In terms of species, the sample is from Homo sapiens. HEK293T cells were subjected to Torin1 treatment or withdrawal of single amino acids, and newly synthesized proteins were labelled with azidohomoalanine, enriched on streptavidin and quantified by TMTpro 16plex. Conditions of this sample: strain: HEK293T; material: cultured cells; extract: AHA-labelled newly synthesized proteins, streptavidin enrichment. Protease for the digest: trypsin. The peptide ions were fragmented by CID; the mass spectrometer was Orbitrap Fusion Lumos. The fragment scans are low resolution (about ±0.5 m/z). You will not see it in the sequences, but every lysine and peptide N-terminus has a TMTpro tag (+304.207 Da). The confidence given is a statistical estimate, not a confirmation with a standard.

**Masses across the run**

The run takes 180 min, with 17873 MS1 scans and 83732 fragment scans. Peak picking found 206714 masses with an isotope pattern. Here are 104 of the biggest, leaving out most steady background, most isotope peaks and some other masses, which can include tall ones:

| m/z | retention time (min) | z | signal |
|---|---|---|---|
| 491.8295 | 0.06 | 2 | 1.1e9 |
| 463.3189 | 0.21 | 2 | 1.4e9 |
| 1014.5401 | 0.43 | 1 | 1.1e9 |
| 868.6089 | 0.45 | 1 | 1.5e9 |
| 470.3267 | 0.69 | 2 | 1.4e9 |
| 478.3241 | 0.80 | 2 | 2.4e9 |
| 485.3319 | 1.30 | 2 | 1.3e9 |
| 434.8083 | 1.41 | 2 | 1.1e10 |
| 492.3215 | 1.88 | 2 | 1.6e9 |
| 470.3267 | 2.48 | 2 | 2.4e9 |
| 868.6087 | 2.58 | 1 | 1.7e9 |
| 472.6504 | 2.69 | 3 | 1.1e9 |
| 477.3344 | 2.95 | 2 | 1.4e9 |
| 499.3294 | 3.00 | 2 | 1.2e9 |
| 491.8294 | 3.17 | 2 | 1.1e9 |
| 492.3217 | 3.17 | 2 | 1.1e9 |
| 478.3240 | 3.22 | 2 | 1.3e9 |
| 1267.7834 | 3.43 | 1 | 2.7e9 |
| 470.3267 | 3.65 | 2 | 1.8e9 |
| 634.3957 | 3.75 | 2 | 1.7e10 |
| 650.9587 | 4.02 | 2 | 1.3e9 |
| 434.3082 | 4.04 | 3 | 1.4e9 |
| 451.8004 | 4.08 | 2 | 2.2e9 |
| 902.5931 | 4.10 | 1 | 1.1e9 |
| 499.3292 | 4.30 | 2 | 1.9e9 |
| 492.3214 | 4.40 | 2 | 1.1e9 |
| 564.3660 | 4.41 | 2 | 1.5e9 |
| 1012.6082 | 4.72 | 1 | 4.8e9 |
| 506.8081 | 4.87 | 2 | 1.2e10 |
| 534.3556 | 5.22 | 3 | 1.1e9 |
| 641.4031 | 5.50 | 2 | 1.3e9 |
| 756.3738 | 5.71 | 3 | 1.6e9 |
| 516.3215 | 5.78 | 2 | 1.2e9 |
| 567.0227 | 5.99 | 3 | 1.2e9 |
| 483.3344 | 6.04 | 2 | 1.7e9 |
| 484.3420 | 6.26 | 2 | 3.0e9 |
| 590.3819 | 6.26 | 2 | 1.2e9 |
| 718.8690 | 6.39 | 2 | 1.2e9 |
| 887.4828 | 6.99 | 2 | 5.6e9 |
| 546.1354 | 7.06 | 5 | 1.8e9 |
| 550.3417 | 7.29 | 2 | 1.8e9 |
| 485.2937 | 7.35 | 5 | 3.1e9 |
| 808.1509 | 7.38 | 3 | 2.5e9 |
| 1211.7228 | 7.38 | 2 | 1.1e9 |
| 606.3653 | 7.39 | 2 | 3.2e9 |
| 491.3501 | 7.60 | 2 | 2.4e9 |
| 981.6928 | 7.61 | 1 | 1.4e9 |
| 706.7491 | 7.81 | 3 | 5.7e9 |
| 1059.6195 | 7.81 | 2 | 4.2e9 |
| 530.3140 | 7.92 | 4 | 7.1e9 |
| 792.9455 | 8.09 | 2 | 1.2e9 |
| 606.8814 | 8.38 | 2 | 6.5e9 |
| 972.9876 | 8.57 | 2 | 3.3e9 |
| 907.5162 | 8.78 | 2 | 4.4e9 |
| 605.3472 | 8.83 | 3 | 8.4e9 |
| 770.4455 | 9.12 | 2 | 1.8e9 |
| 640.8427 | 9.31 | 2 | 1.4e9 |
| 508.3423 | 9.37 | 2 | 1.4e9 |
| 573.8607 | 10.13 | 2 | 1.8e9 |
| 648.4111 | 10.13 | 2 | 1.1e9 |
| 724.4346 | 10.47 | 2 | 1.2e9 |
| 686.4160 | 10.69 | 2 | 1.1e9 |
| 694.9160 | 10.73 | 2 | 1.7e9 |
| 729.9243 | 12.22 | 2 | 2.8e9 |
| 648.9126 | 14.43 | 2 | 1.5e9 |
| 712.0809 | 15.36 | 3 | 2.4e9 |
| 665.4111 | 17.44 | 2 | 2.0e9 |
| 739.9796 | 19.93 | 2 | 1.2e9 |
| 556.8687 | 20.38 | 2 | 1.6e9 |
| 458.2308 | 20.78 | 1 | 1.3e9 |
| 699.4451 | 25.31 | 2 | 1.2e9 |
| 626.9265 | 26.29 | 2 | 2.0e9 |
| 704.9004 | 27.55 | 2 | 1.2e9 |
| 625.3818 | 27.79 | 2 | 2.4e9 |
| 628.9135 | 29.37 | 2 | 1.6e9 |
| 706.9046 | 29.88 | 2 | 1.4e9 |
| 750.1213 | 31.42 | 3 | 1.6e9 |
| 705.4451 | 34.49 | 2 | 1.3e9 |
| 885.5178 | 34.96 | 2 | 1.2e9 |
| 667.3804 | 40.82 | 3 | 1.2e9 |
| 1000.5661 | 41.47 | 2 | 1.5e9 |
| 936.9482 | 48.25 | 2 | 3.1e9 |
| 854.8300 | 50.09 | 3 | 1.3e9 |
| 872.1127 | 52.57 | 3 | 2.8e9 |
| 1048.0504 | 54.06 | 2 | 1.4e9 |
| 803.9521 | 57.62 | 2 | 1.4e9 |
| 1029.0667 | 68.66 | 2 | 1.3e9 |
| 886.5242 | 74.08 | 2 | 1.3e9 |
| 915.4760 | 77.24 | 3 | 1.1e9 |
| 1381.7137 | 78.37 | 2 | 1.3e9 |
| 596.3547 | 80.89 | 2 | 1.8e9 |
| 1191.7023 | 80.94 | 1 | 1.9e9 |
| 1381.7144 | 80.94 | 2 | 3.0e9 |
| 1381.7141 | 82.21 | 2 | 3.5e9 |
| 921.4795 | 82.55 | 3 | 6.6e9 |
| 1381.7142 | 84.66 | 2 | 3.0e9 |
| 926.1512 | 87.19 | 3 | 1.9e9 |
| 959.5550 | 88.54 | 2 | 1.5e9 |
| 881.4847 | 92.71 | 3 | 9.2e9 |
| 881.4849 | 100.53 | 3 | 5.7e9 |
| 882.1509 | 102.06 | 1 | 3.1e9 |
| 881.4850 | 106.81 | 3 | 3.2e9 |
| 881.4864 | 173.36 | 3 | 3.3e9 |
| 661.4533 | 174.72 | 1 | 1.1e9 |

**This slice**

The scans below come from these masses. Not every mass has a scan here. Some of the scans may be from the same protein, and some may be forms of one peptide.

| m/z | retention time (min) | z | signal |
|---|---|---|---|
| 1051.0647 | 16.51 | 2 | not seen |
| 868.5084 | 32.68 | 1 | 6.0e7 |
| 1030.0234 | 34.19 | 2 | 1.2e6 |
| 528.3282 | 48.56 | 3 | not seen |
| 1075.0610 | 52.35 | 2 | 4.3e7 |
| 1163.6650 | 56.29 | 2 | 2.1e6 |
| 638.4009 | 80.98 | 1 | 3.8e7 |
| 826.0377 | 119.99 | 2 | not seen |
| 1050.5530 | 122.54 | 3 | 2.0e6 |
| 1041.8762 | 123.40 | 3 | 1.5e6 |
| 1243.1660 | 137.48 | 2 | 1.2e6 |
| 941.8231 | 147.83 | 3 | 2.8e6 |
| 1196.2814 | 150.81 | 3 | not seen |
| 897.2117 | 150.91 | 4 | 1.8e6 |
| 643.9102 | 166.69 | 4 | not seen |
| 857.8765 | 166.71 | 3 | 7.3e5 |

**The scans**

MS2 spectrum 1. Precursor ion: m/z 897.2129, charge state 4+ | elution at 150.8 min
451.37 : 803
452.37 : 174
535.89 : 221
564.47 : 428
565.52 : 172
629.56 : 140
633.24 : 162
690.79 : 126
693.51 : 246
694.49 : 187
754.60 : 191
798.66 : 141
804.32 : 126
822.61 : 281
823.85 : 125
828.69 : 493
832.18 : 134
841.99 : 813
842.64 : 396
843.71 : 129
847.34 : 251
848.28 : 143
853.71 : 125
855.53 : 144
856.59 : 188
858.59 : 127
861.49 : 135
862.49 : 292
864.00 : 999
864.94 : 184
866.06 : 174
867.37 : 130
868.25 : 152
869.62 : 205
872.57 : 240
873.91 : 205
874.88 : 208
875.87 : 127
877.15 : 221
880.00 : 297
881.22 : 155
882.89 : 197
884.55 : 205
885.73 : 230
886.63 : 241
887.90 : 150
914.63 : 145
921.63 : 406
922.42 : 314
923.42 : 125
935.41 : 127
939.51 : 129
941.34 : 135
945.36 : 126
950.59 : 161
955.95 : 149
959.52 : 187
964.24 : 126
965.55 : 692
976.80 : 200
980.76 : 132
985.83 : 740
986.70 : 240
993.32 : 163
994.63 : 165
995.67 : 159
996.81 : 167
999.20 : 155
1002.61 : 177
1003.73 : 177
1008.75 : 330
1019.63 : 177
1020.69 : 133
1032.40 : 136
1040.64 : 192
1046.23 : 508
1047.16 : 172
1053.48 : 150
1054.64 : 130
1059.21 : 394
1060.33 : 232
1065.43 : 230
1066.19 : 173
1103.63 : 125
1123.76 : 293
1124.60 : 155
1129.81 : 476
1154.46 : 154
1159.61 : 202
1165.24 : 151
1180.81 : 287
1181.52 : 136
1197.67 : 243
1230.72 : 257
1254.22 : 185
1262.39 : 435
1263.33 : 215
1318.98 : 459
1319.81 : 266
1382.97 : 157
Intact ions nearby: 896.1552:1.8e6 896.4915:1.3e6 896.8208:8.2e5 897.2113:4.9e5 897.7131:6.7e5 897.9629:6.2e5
Proposed peptides: {"DESYRPIVDYIDAQFENYLQEELK": "high, 99%"}
Source protein: Septin-8 (SEPTIN8, Q92599)
Identified fragments: y1 +K 451.37, y2 +L 564.47, y3 +E 693.51, y4 +E 822.61, y5 +Q 950.59, b11++ 828.69, b13++ +DA 921.63, b14++ +Q 985.83, b15++ +F 1059.21, b16++ +E 1123.76, b17++ +N 1180.81, b18++ +Y 1262.39, b19++ +L 1318.98, b20++ +Q 1382.97, y1 isotope 452.37, y2 isotope 565.52

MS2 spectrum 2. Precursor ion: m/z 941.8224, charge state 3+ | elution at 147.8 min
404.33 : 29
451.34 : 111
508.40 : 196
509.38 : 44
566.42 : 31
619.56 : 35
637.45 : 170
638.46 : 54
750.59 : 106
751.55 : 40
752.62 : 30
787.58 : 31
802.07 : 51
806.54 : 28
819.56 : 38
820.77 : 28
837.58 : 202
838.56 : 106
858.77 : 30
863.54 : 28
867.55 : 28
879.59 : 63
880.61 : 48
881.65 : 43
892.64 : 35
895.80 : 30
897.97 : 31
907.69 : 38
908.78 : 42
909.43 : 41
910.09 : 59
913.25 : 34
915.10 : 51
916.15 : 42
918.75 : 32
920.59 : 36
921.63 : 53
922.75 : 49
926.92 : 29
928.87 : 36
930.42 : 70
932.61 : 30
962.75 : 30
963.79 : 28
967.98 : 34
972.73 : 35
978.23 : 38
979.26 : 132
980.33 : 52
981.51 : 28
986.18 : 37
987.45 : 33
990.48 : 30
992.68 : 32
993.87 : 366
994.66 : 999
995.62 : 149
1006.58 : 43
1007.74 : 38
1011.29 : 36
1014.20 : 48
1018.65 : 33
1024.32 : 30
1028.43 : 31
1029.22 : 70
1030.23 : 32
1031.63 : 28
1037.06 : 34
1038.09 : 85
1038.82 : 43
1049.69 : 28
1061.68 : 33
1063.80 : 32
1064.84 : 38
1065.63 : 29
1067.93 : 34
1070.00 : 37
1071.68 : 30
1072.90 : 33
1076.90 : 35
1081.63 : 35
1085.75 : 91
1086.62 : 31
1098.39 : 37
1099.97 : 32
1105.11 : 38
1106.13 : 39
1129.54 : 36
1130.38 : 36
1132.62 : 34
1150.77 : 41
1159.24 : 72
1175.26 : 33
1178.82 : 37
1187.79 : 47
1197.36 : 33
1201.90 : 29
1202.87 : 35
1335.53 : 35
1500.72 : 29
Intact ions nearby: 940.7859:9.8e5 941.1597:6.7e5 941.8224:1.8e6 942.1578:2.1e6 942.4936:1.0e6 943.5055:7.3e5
Proposed peptides: {"VFQAENPFDFMENISLEGK": "high, 99%"}
Source protein: Ribonucleoside-diphosphate reductase subunit M2 B (RRM2B, Q7LG56)
Identified fragments: y1 +K 451.34, y2 +G 508.40, y3 +E 637.45, y5 +SL 837.58, y12++ 867.55, b1 +V 404.33, b5 879.59, b14++ 993.87, y5-H2O 819.56, y6-H2O 932.61, y2 isotope 509.38, y3 isotope 638.46, y5 isotope 838.56

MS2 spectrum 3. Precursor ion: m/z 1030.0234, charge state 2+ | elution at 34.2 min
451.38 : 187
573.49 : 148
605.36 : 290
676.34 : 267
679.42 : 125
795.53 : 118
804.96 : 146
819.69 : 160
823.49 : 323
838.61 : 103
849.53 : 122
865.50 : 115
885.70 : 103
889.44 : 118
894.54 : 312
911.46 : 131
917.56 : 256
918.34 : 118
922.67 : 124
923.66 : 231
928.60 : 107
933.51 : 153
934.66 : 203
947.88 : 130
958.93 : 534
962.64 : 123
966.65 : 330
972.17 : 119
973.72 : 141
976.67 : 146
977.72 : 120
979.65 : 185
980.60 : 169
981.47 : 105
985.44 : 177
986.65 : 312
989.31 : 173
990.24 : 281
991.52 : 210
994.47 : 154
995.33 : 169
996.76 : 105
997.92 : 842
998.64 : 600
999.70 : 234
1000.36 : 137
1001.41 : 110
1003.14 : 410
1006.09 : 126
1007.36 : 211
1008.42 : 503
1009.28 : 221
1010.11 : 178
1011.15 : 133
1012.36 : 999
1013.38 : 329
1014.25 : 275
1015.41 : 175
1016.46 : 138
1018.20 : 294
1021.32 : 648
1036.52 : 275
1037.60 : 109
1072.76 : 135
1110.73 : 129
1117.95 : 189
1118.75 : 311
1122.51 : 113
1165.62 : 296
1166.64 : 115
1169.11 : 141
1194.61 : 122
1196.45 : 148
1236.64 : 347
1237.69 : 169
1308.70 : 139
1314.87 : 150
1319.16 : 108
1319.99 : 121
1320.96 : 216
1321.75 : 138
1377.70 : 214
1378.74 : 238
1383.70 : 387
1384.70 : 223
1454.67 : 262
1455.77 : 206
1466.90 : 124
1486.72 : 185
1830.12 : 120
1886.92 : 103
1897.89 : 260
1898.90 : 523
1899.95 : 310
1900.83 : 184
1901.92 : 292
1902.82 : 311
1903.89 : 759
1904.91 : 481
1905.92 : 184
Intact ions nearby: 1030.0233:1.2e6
Proposed peptides: {"GNEAFAEGNYETAILR": "high, 99%"}
Source protein: Tetratricopeptide repeat protein 12 (TTC12, Q9H892)
Identified fragments: y5 573.49, y7 +YE 865.50, y8 +N 979.65, y9 +G 1036.52, y10 +E 1165.62, y11 +A 1236.64, y12 +F 1383.70, y13 +A 1454.67, y15++ +NE 849.53, b3 +GNE 605.36, b4 +A 676.34, b5 +F 823.49, b6 +A 894.54, b9 +EGN 1194.61, b11 +YE 1486.72, a5 795.53, p-H2O++ 1021.32, y9 isotope 1037.60, y10 isotope 1166.64, y11 isotope 1237.69, y12 isotope 1384.70, y13 isotope 1455.77

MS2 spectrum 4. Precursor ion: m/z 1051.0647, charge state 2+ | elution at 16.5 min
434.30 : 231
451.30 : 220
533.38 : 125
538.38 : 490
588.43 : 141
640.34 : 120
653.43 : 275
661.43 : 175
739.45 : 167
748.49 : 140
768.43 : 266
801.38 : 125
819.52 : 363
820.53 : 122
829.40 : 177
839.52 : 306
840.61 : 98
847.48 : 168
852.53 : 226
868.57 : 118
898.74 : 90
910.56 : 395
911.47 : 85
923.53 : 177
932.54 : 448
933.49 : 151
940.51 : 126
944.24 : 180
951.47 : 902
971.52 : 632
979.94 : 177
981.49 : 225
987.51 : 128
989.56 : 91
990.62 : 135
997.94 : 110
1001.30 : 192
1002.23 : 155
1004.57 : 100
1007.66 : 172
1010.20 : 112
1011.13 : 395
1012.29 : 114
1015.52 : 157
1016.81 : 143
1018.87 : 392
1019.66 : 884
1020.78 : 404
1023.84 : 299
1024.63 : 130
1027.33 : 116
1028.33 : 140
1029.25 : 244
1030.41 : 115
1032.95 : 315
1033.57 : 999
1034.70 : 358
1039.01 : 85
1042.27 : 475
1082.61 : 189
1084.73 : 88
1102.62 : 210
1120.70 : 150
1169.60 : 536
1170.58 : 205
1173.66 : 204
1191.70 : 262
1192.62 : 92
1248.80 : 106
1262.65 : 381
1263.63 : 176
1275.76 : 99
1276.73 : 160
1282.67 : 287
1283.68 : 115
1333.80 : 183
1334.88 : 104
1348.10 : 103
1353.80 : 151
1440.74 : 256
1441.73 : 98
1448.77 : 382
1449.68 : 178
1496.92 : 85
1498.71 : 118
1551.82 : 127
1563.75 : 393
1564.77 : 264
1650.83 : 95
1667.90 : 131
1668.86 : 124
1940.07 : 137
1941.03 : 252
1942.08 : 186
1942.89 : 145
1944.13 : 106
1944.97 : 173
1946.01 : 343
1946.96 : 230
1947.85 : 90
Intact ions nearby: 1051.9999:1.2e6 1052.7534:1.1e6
Proposed peptides: {"EVQSALSTAAADDSK": "high, 99%"}
Source protein: Chromodomain Y-like protein (CDYL, Q9Y232)
Identified fragments: y1 +K 451.30, y2 +S 538.38, y3 +D 653.43, y4 +D 768.43, y5 +A 839.52, y6 +A 910.56, y7 +A 981.49, y8 +T 1082.61, y9 +S 1169.60, y10 +L 1282.67, y11 +A 1353.80, y12 +S 1440.74, y14 +VQ 1667.90, b1 +E 434.30, b2 +V 533.38, b3 +Q 661.43, b4 +S 748.49, b5 +A 819.52, b6 +L 932.54, b7 +S 1019.66, b8 +T 1120.70, b9 +A 1191.70, b10 +A 1262.65, b11 +A 1333.80, b12 +D 1448.77, b13 +D 1563.75, b14 +S 1650.83, y13-NH3 1551.82, b5-H2O 801.38, b8-H2O 1102.62, b9-H2O 1173.66, p-H2O++ 1042.27, b5 isotope 820.53, y5 isotope 840.61, y6 isotope 911.47, b6 isotope 933.49, b7 isotope 1020.78, y9 isotope 1170.58, b9 isotope 1192.62, b10 isotope 1263.63, y10 isotope 1283.68, b11 isotope 1334.88, y12 isotope 1441.73, b12 isotope 1449.68, b13 isotope 1564.77, y14 isotope 1668.86

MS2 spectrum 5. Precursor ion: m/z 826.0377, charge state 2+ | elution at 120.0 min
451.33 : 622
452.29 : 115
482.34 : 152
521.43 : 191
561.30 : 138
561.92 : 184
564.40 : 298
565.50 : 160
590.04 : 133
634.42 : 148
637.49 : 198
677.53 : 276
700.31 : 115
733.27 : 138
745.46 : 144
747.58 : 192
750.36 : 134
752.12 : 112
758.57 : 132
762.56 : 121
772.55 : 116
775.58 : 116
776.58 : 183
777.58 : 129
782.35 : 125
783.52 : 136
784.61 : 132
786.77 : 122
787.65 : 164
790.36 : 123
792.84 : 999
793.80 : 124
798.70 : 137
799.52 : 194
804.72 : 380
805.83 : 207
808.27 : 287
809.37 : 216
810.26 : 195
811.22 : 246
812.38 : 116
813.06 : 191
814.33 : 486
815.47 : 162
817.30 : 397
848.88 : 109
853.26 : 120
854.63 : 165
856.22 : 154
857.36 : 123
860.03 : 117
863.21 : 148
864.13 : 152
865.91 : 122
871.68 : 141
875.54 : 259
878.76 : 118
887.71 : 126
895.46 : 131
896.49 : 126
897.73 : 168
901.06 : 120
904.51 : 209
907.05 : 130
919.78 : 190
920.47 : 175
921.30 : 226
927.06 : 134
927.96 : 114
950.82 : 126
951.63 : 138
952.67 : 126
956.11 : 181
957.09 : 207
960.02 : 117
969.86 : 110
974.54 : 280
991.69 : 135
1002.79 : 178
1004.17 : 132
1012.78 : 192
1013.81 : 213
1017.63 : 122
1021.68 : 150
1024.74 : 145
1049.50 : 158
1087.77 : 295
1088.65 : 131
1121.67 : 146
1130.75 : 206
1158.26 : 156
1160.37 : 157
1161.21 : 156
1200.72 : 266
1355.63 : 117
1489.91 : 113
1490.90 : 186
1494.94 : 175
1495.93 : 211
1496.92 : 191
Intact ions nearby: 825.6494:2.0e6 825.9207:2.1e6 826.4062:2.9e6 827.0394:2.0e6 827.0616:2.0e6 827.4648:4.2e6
Proposed peptides: {"TDLLQVLLK": "high, 99%"}
Source protein: Tetratricopeptide repeat protein 12 (TTC12, Q9H892)
Identified fragments: y1 +K 451.33, y2 +L 564.40, y3 +L 677.53, y4 +V 776.58, y6 +LQ 1017.63, y7 +L 1130.75, b2 +TD 521.43, b3 +L 634.42, b5 +LQ 875.54, b6 +V 974.54, b7 +L 1087.77, b8 +L 1200.72, p-H2O++ 817.30, y1 isotope 452.29, b7 isotope 1088.65

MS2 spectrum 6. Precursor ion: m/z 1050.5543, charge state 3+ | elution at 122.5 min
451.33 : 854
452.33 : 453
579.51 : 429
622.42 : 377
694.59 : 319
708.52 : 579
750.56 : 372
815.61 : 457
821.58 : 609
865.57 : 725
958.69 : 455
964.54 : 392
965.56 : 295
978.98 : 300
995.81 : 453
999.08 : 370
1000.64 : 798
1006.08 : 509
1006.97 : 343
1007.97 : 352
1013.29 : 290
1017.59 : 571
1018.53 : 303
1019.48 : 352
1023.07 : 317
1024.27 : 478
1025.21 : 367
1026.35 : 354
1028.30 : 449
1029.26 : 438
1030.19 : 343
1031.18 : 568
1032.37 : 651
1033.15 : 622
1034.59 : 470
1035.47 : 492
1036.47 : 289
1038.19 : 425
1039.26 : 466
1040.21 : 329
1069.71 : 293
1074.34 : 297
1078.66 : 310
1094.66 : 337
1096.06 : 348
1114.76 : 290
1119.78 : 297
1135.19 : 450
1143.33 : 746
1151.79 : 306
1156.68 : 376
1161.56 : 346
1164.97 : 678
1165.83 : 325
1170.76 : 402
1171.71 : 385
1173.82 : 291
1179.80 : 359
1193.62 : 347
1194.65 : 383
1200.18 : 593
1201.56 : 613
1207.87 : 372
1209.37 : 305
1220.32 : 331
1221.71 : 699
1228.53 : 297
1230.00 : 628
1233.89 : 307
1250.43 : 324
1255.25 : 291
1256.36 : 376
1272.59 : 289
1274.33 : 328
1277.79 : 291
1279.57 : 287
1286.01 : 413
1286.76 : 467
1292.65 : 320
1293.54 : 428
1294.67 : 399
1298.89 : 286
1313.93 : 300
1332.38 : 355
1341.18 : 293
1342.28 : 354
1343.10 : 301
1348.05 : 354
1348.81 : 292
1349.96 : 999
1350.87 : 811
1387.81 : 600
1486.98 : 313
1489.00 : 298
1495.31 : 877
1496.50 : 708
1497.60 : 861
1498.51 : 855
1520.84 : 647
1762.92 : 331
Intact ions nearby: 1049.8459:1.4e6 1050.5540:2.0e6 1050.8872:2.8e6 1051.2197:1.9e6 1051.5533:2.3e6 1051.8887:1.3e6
Proposed peptides: {"FAVQDVNDVLDLEWDQHLEQK": "high, 99%"}
Source protein: Nuclear pore complex protein Nup214 (NUP214, P35658)
Identified fragments: y1 +K 451.33, y2 +Q 579.51, y3 +E 708.52, y4 +L 821.58, y5 +H 958.69, y8 +WDQ 1387.81, y10++ +LE 815.61, y13++ +VLD 978.98, y16++ +VND 1143.33, y20++ 1349.96, b3 +FAV 622.42, b4 +Q 750.56, b5 +D 865.57, b6 +V 964.54, b7 +N 1078.66, b8 +D 1193.62, b9 +V 1292.65, b11 +LD 1520.84, b13 +LE 1762.92, b18++ 1221.71, y6-NH3 1069.71, b10-H2O++ or y8++ 694.59, b6 isotope 965.56

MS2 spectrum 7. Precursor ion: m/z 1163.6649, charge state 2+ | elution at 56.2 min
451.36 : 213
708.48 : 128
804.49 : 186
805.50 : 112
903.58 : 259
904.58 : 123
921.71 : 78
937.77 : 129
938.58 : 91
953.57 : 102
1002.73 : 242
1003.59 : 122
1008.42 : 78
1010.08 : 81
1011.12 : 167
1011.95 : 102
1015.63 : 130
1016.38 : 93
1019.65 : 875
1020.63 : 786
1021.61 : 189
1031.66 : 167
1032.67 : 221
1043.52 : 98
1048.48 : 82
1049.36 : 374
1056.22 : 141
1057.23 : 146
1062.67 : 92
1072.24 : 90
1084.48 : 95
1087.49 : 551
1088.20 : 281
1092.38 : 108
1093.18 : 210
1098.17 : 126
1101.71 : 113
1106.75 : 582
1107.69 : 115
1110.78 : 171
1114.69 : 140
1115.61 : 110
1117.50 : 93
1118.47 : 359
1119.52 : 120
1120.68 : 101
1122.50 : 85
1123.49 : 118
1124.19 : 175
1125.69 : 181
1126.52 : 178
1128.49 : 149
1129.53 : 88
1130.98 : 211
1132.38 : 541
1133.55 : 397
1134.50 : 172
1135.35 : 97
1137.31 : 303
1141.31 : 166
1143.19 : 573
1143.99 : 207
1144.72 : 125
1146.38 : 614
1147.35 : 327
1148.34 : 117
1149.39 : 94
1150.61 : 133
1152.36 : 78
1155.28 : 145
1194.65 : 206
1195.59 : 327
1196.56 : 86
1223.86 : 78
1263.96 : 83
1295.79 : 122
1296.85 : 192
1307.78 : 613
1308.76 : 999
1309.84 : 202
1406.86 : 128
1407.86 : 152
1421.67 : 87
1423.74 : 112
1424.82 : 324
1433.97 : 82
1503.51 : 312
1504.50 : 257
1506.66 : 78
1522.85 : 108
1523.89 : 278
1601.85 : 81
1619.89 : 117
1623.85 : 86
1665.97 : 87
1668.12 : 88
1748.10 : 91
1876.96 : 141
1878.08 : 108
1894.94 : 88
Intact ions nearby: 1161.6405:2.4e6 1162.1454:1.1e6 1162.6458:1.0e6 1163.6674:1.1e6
Proposed peptides: {"QNGTVVQYLPTLQEK": "high, 99%"}
Source protein: Nuclear pore complex protein Nup214 (NUP214, P35658)
Identified fragments: y1 +K 451.36, y3 +QE 708.48, y6 +PTL 1019.65, y8 +YL 1295.79, y9 +Q 1423.74, y10 +V 1522.85, b5 804.49, b6 +V 903.58, b7 +Q 1031.66, b8 +Y 1194.65, b9 +L 1307.78, y7-H2O 1114.69, y9-NH3 1406.86, b12-NH3 1601.85, b5 isotope 805.50, y7-H2O isotope 1115.61

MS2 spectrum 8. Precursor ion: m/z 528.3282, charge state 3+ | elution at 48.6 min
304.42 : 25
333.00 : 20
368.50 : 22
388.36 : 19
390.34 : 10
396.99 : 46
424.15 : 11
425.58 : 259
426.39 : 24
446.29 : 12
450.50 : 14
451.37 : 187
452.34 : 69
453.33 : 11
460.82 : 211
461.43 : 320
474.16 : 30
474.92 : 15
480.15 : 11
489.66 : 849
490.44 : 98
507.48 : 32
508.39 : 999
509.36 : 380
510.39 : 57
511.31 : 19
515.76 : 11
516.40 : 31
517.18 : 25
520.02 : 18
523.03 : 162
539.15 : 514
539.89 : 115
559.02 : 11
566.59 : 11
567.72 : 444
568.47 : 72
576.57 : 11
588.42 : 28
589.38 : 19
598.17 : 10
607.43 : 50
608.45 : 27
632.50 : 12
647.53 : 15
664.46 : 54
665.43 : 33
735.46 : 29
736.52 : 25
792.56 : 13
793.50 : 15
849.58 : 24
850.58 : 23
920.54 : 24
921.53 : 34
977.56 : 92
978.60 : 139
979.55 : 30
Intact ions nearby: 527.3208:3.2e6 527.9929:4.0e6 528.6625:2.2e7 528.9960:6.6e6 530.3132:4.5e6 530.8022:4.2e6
Proposed peptides: {"M[Oxidation]ALVIQVGK": "medium, 80%", "another sequence or form": "very low, 20%"}
Source protein: Isoform 2 of NF-kappa-B essential modulator (IKBKG, Q9Y6K9-2), if the peptide is right
Identified fragments: y1 +K 451.37, y2 +G 508.39, y3 +V 607.43, y3++ 304.42, y2 isotope 509.36

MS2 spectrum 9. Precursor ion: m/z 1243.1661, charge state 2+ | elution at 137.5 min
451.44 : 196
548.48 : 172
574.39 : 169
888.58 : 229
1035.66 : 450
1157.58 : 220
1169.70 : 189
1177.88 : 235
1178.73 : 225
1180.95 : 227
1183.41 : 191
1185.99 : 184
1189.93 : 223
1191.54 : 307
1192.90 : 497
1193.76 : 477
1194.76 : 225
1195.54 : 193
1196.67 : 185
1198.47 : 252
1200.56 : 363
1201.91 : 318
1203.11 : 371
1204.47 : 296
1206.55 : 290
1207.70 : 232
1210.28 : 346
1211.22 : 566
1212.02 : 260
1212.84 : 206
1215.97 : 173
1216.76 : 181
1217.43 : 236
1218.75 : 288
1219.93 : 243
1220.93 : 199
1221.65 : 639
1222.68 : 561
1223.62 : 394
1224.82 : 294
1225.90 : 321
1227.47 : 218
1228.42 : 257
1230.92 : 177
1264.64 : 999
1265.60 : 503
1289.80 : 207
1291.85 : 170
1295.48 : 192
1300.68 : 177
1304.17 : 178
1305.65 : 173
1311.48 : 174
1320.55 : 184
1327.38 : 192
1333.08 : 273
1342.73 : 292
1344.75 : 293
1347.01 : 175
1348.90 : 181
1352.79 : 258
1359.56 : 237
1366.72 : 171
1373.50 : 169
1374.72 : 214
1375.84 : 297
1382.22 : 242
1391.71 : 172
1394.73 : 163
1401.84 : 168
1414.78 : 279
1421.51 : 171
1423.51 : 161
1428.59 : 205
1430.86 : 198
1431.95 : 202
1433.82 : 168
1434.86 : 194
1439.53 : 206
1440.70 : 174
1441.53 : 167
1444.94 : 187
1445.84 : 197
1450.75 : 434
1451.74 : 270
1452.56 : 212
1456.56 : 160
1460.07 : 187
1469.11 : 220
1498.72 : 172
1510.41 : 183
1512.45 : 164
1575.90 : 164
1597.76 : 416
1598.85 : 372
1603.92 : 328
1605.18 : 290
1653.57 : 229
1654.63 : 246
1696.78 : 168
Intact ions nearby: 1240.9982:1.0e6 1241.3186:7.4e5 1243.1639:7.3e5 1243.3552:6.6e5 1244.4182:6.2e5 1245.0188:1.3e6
Proposed peptides: {"GLVSQVFWPGTFTQEVMVR": "fairly high, 90%"}
Source protein: Chromodomain Y-like protein (CDYL, Q9Y232)
Identified fragments: y11 1264.64, y12 +W 1450.75, y13 +F 1597.76, y14 +V 1696.78, b3 +GLV 574.39, b6 +SQV 888.58, b7 +F 1035.66, b8 +W 1221.65, b10 +PG 1375.84, b9-H2O 1300.68, b8 isotope 1222.68, y11 isotope 1265.60, y12 isotope 1451.74, y13 isotope 1598.85

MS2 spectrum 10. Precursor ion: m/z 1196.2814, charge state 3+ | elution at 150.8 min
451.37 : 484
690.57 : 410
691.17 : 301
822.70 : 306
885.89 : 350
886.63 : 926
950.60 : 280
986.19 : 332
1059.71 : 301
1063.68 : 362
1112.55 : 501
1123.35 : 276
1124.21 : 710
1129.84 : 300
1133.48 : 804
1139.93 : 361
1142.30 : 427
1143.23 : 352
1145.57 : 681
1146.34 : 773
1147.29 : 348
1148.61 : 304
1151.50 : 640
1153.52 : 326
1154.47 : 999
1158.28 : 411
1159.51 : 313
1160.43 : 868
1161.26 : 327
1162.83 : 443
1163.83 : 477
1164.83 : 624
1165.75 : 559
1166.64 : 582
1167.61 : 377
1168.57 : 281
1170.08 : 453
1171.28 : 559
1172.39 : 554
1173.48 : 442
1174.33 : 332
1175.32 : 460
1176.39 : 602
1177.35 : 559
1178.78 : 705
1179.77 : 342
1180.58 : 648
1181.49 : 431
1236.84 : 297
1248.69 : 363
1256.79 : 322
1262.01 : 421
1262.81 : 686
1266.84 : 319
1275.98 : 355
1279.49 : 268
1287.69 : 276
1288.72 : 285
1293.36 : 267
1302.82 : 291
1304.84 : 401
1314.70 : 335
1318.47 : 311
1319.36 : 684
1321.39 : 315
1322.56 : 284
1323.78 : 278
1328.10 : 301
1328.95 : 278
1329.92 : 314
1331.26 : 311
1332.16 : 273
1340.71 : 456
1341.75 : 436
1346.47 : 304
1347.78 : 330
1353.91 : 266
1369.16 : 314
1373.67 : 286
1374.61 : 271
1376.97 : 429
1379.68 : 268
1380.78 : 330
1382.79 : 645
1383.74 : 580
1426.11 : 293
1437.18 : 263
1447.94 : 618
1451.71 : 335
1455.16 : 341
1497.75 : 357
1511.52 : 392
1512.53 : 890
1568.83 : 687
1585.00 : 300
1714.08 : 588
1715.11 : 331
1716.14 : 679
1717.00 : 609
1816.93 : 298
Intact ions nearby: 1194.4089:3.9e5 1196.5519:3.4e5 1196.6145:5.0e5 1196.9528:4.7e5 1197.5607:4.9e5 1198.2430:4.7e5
Proposed peptides: {"DESYRPIVDYIDAQFENYLQEELK via the M+1 peak": "medium, 65%", "DESYRPIVDYIDAQ[Deamidated]FENYLQEELK": "very low, 20%", "another sequence or form": "very low, 15%"}
A deamidated peptide is hard to tell from a heavier isotope of the unmodified one.
Source protein: Septin-8 (SEPTIN8, Q92599)
Identified fragments (first sequence): y1 +K 451.37, y4 +EEL 822.70, y5 +Q 950.60, y6 +L 1063.68, y8 +NY 1340.71, b9 1379.68, b9++ 690.57, b12++ +YID 885.89, b16++ 1123.35, b17++ +N 1180.58, b18++ +Y 1262.01, b20++ +LQ 1382.79, b20-H2O++ 1373.67, y8 isotope 1341.75

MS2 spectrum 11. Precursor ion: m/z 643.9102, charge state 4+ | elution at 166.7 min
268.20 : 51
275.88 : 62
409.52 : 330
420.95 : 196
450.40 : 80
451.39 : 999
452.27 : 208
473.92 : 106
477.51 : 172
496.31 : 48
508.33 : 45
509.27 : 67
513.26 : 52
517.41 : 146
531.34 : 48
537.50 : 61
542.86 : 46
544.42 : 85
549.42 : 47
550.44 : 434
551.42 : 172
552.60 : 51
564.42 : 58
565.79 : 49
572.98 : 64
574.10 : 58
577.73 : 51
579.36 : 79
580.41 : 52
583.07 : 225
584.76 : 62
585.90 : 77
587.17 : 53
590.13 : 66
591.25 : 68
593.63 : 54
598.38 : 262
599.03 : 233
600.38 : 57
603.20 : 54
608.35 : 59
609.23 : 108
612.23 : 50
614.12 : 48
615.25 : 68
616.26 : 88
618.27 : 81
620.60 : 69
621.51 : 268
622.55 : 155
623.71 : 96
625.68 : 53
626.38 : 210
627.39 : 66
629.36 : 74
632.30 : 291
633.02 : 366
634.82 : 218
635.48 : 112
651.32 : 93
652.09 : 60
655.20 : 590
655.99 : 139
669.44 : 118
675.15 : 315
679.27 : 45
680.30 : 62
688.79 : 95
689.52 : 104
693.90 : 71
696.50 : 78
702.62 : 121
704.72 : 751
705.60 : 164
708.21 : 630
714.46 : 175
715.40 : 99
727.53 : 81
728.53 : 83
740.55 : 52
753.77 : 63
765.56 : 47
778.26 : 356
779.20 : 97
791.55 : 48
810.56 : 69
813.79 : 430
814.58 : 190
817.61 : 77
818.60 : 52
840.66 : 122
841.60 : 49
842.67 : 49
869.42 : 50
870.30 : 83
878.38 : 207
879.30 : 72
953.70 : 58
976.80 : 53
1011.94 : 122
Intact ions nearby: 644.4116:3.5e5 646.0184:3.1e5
Proposed peptides: {"LVPLLLNQLVFAEPVAVK via the M+1 peak": "fairly high, 90%", "LVPLLLN[Deamidated]QLVFAEPVAVK": "very low, 5%"}
A deamidated peptide is hard to tell from a heavier isotope of the unmodified one.
Source protein: Protein-associating with the carboxyl-terminal domain of ezrin (SCYL3, Q8IZE3)
Identified fragments (first sequence): y1 +K 451.39, y2 +V 550.44, y3 +A 621.51, y5 +PV 817.61, y5++ 409.52, y6++ +E 473.92, y8++ +FA 583.07, y9++ +V 632.30, b2 +LV 517.41, b4 +PL 727.53, b5 +L 840.66, b6 +L 953.70, b9++ +NQL 655.20, b10++ +V 704.72, b11++ +F 778.26, b12++ +A 813.79, b13++ +E 878.38, b16++ +PVA 1011.94, y4-H2O 702.62, y1 isotope 452.27, y2 isotope 551.42, y5 isotope 818.60, b5 isotope 841.60

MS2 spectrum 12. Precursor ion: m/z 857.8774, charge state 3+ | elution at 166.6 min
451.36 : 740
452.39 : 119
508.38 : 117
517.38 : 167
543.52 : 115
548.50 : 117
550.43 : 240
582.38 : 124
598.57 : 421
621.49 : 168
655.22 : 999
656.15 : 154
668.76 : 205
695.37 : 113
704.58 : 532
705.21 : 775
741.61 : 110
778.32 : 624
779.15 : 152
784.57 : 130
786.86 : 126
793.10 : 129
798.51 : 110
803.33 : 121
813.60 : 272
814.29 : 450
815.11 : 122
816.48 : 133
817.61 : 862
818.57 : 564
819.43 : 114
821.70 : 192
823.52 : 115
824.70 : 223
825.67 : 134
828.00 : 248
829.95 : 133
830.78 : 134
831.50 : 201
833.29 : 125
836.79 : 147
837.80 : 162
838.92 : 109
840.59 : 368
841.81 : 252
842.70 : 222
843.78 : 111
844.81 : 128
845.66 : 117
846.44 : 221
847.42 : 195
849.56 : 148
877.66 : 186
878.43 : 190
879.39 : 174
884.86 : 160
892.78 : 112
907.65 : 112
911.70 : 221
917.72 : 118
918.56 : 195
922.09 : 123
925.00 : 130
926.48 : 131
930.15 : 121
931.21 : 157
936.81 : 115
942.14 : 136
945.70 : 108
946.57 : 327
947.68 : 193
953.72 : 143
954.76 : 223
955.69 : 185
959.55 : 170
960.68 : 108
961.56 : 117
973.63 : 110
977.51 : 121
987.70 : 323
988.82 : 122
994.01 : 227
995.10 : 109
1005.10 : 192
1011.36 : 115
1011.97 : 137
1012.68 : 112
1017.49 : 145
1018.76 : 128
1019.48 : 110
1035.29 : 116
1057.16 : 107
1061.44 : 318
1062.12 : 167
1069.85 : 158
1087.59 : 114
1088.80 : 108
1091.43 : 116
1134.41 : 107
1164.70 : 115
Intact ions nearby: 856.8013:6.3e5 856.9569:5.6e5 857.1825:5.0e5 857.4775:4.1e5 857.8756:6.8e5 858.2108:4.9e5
Proposed peptides: {"LVPLLLNQLVFAEPVAVK": "fairly high, 90%"}
Source protein: Protein-associating with the carboxyl-terminal domain of ezrin (SCYL3, Q8IZE3)
Identified fragments: y1 +K 451.36, y2 +V 550.43, y3 +A 621.49, y5 +PV 817.61, y6 +E 946.57, y8 +FA 1164.70, b2 +LV 517.38, b5 +PLL 840.59, b6 +L 953.72, b8++ +NQ 598.57, b9++ +L 655.22, b10++ +V 704.58, b11++ +F 778.32, b12++ +A 813.60, b17++ 1061.44, y1 isotope 452.39, y5 isotope 818.57, y6 isotope 947.68

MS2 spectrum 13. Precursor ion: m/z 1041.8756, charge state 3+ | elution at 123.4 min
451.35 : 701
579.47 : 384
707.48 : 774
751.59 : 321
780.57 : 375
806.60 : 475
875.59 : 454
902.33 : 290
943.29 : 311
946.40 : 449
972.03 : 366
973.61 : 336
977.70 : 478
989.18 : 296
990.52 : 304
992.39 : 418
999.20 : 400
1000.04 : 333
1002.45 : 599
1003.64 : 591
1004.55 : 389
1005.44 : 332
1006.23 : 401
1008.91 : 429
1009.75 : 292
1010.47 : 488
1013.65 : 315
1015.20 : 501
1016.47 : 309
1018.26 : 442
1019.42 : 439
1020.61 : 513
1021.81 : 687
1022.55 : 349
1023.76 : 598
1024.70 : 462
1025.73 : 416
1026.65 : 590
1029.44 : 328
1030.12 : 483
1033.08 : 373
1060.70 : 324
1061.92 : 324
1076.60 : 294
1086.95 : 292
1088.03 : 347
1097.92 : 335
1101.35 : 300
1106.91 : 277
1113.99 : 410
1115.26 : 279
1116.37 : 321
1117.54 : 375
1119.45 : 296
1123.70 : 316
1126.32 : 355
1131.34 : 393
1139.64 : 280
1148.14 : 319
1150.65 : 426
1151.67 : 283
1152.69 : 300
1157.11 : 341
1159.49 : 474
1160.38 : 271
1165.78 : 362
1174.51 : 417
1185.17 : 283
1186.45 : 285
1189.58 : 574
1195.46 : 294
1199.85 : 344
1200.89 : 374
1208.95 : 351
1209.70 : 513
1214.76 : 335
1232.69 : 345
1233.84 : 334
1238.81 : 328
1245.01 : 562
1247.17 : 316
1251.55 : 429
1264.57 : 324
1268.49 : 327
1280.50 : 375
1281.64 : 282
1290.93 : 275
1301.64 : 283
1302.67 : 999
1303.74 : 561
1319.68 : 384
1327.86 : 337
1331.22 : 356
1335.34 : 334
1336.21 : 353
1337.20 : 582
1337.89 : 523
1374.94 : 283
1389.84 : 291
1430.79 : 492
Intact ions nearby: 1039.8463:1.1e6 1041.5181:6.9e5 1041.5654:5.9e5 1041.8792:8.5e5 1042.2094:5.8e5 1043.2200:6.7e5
Proposed peptides: {"NVDEISNLIQEMNSDDPVVQQK": "high, 99%"}
Source protein: Tetratricopeptide repeat protein 12 (TTC12, Q9H892)
Identified fragments: y1 +K 451.35, y2 +Q 579.47, y3 +Q 707.48, y4 +V 806.60, y6 +PV 1002.45, y7 +D 1117.54, y8 +D 1232.69, y9 +S 1319.68, b5 875.59, b7 +SN 1076.60, b8 +L 1189.58, b9 +I 1302.67, b10 +Q 1430.79, b11++ +E 780.57, b14++ +MNS 946.40, b18++ 1159.49, b21++ +VQQ 1337.20, y9-H2O 1301.64, y8 isotope 1233.84

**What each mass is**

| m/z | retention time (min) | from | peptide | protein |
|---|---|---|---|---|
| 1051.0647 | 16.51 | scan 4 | EVQSALSTAAADDSK | CDYL |
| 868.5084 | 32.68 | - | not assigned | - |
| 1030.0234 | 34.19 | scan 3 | GNEAFAEGNYETAILR | TTC12 |
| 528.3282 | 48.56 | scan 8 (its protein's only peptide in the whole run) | M[Oxidation]ALVIQVGK (uncertain) | IKBKG, if the peptide is right (rests on one peptide) |
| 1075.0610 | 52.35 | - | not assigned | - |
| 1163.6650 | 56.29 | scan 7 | QNGTVVQYLPTLQEK | NUP214 |
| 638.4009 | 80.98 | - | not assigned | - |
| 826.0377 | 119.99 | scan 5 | TDLLQVLLK | TTC12 |
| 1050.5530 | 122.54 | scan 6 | FAVQDVNDVLDLEWDQHLEQK | NUP214 |
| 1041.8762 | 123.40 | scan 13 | NVDEISNLIQEMNSDDPVVQQK | TTC12 |
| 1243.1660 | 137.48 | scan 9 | GLVSQVFWPGTFTQEVMVR | CDYL |
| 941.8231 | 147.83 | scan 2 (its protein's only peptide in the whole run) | VFQAENPFDFMENISLEGK | RRM2B (rests on one peptide) |
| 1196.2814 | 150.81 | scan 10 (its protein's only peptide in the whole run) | DESYRPIVDYIDAQFENYLQEELK via the M+1 peak (uncertain) | SEPTIN8 (rests on one peptide) |
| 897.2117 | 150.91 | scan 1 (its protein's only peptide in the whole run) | DESYRPIVDYIDAQFENYLQEELK | SEPTIN8 (rests on one peptide) |
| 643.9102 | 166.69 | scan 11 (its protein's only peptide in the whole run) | LVPLLLNQLVFAEPVAVK via the M+1 peak | SCYL3 (rests on one peptide) |
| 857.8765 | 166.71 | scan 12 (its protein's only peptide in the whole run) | LVPLLLNQLVFAEPVAVK | SCYL3 (rests on one peptide) |

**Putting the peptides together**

- Scans 3, 5 and 13: 3 peptides of Tetratricopeptide repeat protein 12 (TTC12, Q9H892). These scans cover residues 15-36, 113-128 and 645-653 of its 705 residues.
- Scans 4 and 9: 2 peptides of Chromodomain Y-like protein (CDYL, Q9Y232). These scans cover residues 374-388 and 518-536 of its 598 residues.
- Scans 6 and 7: 2 peptides of Nuclear pore complex protein Nup214 (NUP214, P35658). These scans cover residues 212-226 and 823-843 of its 2090 residues.